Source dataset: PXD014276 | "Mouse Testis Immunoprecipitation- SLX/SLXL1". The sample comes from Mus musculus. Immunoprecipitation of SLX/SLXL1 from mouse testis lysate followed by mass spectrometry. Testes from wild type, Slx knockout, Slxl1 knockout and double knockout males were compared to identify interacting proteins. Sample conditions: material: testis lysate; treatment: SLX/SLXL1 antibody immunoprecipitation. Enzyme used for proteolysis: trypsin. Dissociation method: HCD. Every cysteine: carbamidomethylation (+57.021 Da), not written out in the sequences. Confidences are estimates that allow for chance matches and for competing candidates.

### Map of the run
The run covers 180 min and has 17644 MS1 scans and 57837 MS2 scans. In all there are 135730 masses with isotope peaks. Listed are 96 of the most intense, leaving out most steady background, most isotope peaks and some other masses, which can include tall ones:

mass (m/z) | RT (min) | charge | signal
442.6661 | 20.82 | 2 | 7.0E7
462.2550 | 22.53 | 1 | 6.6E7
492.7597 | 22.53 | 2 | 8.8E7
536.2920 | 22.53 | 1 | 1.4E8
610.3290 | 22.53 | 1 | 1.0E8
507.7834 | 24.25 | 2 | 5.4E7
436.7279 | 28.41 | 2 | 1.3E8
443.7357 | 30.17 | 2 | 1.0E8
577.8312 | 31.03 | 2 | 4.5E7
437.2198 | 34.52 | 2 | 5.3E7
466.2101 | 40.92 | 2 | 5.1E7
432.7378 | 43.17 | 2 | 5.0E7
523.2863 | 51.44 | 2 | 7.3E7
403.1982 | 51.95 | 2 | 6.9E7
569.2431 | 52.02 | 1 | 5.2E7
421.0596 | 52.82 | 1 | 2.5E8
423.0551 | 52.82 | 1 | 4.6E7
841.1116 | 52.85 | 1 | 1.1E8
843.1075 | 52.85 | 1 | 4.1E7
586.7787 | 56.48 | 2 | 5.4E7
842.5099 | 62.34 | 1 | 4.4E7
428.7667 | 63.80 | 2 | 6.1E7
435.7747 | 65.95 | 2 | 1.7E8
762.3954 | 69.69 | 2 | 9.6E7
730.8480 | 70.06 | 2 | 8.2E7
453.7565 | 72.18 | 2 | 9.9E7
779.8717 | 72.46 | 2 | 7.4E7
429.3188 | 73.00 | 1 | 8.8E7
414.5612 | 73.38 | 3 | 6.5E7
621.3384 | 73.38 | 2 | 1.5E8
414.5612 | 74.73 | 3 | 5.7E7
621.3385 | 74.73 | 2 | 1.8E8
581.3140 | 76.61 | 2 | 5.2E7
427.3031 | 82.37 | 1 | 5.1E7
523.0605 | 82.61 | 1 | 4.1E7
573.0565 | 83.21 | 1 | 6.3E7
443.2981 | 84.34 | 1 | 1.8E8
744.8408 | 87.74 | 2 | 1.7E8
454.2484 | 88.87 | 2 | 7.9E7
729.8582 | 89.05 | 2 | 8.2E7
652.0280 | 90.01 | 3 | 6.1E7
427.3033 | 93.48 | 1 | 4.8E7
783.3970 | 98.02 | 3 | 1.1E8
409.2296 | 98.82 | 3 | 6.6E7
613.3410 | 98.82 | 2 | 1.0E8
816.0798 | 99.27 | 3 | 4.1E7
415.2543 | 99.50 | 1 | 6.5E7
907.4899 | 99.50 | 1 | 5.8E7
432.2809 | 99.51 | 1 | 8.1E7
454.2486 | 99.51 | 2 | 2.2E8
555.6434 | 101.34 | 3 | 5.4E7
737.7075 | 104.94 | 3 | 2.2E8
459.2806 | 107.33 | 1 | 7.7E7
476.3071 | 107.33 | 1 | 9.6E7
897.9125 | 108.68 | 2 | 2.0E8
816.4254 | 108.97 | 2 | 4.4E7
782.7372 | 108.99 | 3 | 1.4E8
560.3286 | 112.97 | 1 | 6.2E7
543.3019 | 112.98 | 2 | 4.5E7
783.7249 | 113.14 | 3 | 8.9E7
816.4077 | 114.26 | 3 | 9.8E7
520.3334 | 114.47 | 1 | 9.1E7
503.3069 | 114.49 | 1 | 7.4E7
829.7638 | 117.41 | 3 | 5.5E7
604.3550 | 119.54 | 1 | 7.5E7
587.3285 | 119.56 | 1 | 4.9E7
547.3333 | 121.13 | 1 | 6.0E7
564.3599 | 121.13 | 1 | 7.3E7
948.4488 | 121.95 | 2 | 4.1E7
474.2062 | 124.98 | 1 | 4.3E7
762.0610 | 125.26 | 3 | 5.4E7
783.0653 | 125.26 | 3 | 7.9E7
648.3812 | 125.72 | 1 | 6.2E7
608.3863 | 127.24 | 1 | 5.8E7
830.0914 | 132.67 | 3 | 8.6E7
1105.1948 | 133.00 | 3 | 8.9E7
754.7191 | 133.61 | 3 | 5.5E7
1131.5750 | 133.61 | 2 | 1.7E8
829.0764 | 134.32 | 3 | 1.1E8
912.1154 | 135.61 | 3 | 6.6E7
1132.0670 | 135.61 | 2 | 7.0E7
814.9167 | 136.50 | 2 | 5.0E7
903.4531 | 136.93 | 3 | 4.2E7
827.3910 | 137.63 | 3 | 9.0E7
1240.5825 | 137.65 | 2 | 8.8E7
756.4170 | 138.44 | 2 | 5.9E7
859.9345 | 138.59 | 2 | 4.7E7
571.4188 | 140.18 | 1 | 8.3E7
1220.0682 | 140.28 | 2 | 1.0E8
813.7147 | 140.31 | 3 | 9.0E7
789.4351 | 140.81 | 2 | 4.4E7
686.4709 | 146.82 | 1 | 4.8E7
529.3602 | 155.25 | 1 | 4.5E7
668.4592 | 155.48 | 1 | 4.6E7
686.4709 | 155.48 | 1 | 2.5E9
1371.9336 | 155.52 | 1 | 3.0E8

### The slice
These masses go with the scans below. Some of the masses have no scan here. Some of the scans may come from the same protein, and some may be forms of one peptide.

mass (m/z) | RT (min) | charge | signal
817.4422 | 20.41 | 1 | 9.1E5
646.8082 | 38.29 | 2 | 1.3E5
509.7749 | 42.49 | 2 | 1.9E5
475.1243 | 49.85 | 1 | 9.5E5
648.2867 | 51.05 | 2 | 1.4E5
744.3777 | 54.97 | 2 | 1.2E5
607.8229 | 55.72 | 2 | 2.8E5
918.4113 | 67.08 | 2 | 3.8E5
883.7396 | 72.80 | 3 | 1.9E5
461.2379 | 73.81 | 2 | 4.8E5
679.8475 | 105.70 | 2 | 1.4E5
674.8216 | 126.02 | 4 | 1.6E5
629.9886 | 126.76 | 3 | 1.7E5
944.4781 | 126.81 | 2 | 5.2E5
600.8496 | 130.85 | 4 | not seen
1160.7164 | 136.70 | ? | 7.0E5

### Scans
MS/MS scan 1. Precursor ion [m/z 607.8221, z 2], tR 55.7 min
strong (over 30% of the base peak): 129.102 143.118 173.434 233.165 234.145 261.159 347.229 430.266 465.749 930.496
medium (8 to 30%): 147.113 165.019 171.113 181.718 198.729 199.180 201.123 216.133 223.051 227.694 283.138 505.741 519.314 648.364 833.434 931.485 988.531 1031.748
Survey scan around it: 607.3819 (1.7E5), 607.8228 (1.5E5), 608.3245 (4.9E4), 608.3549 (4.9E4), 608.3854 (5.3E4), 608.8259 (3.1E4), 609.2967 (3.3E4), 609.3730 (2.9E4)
Leading candidate: GLNPGQETLASK - 0.98
Protein: Small kinetochore-associated protein (Knstrn, Q9D9Z1)
Marked peaks:
y9: 930.50
y2: 234.15
a2: 143.12
y9 2+: 465.75
y1-H2O: 129.10
y8: 833.43
y1: 147.11
y5: 519.31
b2: 171.11
internal PGQ: 283.14
y2-H2O: 216.13
y6: 648.36

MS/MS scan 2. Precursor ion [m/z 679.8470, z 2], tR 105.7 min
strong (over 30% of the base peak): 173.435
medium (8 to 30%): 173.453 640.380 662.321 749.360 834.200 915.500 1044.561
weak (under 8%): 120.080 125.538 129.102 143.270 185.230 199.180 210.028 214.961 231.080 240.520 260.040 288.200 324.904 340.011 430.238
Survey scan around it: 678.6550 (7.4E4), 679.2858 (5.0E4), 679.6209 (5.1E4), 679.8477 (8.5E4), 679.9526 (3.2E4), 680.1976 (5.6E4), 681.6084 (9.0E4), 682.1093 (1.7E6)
Leading candidate: QWEFQPLPASR - 0.90
Protein: BTB/POZ domain-containing protein KCTD19 (Kctd19, Q562E2)
Marked peaks:
y6: 640.38
y9: 1044.56
y8: 915.50
y4: 430.24
imm(F): 120.08

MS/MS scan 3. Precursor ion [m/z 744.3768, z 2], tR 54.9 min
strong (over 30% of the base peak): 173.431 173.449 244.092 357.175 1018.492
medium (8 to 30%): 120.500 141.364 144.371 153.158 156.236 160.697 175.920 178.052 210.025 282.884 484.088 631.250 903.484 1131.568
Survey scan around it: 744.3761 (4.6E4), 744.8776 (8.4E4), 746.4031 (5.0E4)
Leading candidate: NEIIQQTEQQTR - 0.90
Protein: Coiled-coil domain-containing protein 27 (Ccdc27, Q3V036)
Marked peaks:
y8: 1018.49
b2: 244.09
b3: 357.18
y9: 1131.57

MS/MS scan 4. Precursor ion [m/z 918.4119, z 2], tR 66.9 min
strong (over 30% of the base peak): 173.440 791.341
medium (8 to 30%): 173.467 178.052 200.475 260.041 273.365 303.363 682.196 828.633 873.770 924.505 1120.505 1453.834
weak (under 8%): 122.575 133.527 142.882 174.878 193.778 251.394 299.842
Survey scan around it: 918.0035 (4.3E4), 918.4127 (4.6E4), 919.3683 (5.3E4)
Leading candidate: GDASASQVTDIPEDSESK - 0.60
Protein: ATPase family AAA domain-containing protein 2 (Atad2, Q8CDM1), if the peptide is right
Marked peaks:
y7: 791.34
y10: 1120.51

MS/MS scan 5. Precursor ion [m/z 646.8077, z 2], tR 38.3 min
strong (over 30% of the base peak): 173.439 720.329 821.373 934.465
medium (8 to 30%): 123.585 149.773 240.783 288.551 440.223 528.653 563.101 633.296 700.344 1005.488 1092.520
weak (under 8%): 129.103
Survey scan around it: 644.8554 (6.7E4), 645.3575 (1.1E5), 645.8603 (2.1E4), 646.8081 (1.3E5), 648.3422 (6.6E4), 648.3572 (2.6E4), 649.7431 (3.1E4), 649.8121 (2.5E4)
Leading candidate: EASALTSSENQR - 0.99
Protein: BTB/POZ domain-containing protein KCTD19 (Kctd19, Q562E2)
Marked peaks:
y7: 821.37
y6: 720.33
y8: 934.47
y5: 633.30
y9: 1005.49
y10: 1092.52

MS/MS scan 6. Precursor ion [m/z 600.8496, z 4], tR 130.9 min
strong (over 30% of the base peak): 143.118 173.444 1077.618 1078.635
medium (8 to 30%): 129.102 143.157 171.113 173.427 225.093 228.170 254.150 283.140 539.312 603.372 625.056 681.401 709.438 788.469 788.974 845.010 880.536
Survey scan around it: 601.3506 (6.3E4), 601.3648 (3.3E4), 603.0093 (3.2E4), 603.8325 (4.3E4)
Leading candidate: AVTSPGQALSAIVKPLLQNTVHR - 0.90
Protein: ATPase family AAA domain-containing protein 2 (Atad2, Q8CDM1)
Marked peaks:
y9: 1077.62
a2: 143.12
y19 3+: 681.40
y15 2+: 845.01
y9 2+: 539.31
y12 2+: 709.44
b2: 171.11
y16 2+: 880.54
internal PGQ: 283.14
b3-H2O: 254.15
y14 2+: 788.47
internal VK: 228.17

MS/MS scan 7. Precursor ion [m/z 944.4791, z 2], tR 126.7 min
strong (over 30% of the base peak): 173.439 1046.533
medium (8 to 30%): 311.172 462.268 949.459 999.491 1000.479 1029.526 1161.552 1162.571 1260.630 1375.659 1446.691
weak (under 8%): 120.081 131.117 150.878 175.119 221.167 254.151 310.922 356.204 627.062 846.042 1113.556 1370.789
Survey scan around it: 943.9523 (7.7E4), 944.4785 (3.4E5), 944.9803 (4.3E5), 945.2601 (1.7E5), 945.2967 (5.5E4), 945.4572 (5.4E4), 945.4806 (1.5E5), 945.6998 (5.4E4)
Leading candidate: IGASLADVDPMQLDTSVR - 0.90
Protein: ATPase family AAA domain-containing protein 2 (Atad2, Q8CDM1)
Marked peaks:
y9: 1046.53
y10: 1161.55
y4: 462.27
y13: 1446.69
b4-H2O: 311.17
y12: 1375.66
y11: 1260.63
y1: 175.12

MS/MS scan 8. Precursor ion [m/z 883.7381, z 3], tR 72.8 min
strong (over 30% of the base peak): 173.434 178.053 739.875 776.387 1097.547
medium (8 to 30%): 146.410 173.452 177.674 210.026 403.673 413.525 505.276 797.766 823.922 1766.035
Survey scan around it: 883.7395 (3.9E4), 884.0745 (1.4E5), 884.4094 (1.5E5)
Leading candidate: GSGEN[+0.9840]GGWEQPAPGVQPSHPATMASAK - 0.55
Protein: Small kinetochore-associated protein (Knstrn, Q9D9Z1), if the peptide is right
Marked peaks:
y15 2+: 739.88
y11: 1097.55
y8: 776.39
y17 2+: 823.92

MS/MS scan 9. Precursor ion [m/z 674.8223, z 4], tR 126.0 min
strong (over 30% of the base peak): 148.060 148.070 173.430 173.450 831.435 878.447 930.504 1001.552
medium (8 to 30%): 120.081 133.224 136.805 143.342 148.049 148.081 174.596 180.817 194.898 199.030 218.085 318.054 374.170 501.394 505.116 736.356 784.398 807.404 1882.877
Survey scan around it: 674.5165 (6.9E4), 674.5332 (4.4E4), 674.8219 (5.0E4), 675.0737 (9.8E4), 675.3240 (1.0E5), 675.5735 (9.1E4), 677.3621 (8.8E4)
Leading candidate: KFPFESAAADSNEDWAVAAEHYLK - 0.90
Protein: Small kinetochore-associated protein (Knstrn, Q9D9Z1)
Marked peaks:
y7: 831.44
y9: 1001.55
y8: 930.50
b8: 878.45
b7: 807.40
internal PFE: 374.17
b6: 736.36
imm(F): 120.08

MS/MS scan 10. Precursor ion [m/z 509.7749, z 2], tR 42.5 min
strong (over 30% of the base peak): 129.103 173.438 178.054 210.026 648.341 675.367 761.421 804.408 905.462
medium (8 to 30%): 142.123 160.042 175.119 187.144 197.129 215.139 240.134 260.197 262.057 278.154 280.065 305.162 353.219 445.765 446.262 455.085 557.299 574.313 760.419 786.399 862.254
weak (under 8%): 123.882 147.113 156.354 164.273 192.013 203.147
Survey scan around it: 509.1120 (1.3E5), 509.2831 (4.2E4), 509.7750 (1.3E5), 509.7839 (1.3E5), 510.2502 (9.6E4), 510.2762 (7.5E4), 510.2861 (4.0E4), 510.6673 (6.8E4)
Leading candidate: LTETQGELK - 0.99
Protein: Small kinetochore-associated protein (Knstrn, Q9D9Z1)
Marked peaks:
y1-H2O: 129.10
y7: 804.41
y8: 905.46
y6: 675.37
a2: 187.14
b2: 215.14
y7-H2O: 786.40
y4: 446.26
y5: 574.31
y5-NH3: 557.30
y2: 260.20
b2-H2O: 197.13
y1: 147.11

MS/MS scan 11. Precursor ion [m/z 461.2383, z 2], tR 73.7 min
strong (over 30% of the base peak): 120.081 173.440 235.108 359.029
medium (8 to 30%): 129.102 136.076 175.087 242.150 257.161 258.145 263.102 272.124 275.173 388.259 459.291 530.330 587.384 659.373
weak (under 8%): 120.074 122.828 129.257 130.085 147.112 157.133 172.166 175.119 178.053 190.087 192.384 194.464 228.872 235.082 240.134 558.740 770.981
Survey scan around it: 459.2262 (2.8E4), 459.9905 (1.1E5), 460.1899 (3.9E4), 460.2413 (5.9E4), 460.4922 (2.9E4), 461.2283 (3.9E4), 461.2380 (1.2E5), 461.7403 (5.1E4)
Leading candidate: DFEAALQK - 0.99
Protein: ATPase family AAA domain-containing protein 2 (Atad2, Q8CDM1)
Marked peaks:
a2: 235.11
imm(F): 120.08
y6: 659.37
y5: 530.33
y2-NH3: 258.15
y1-H2O: 129.10
b2: 263.10
y2-H2O: 257.16
internal LQ: 242.15
y2: 275.17
y3: 388.26
internal EAA: 272.12
y4: 459.29
y1-NH3: 130.09
y1: 147.11

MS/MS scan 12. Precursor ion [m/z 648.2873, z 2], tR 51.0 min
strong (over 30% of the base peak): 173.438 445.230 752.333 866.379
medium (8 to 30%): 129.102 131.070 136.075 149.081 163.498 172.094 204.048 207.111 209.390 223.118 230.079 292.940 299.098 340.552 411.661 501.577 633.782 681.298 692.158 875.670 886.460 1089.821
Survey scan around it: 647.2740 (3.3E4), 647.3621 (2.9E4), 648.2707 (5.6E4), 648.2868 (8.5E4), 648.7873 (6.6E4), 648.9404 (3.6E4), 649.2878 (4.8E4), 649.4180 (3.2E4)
Leading candidate: DNSLNAMNSSSR - 0.90
Protein: ATPase family AAA domain-containing protein 2 (Atad2, Q8CDM1)
Marked peaks:
y8: 866.38
y7: 752.33
y6: 681.30
b2: 230.08
b3-H2O: 299.10

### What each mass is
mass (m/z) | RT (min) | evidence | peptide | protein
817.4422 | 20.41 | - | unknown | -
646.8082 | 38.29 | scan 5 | EASALTSSENQR | Kctd19
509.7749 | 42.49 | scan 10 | LTETQGELK | Knstrn
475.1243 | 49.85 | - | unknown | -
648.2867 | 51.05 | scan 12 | DNSLNAMNSSSR | Atad2
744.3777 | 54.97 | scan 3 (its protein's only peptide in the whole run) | NEIIQQTEQQTR | Ccdc27 (rests on one peptide)
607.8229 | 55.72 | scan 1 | GLNPGQETLASK | Knstrn
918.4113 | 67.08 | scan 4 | GDASASQVTDIPEDSESK (uncertain) | Atad2, if the peptide is right
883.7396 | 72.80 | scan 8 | GSGEN[+0.9840]GGWEQPAPGVQPSHPATMASAK (uncertain) | Knstrn, if the peptide is right
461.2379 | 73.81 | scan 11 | DFEAALQK | Atad2
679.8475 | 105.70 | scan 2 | QWEFQPLPASR | Kctd19
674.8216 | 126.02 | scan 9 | KFPFESAAADSNEDWAVAAEHYLK | Knstrn
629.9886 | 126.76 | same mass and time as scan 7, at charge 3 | IGASLADVDPMQLDTSVR | Atad2
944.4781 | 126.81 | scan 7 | IGASLADVDPMQLDTSVR | Atad2
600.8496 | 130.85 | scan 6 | AVTSPGQALSAIVKPLLQNTVHR | Atad2
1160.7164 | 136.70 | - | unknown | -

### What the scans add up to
- Scans 1, 9 and 10: 3 peptides of Small kinetochore-associated protein (Knstrn, Q9D9Z1). These scans cover residues 33-56, 190-198 and 222-233 of its 312 residues. Scan 8 may belong here too.
- Scans 2 and 5: 2 peptides of BTB/POZ domain-containing protein KCTD19 (Kctd19, Q562E2). These scans cover residues 42-53 and 650-660 of its 927 residues.
- Scans 6, 7, 11 and 12: 4 peptides of ATPase family AAA domain-containing protein 2 (Atad2, Q8CDM1). These scans cover residues 62-79, 333-340, 348-370 and 837-848 of its 1040 residues. Scan 4 may belong here too.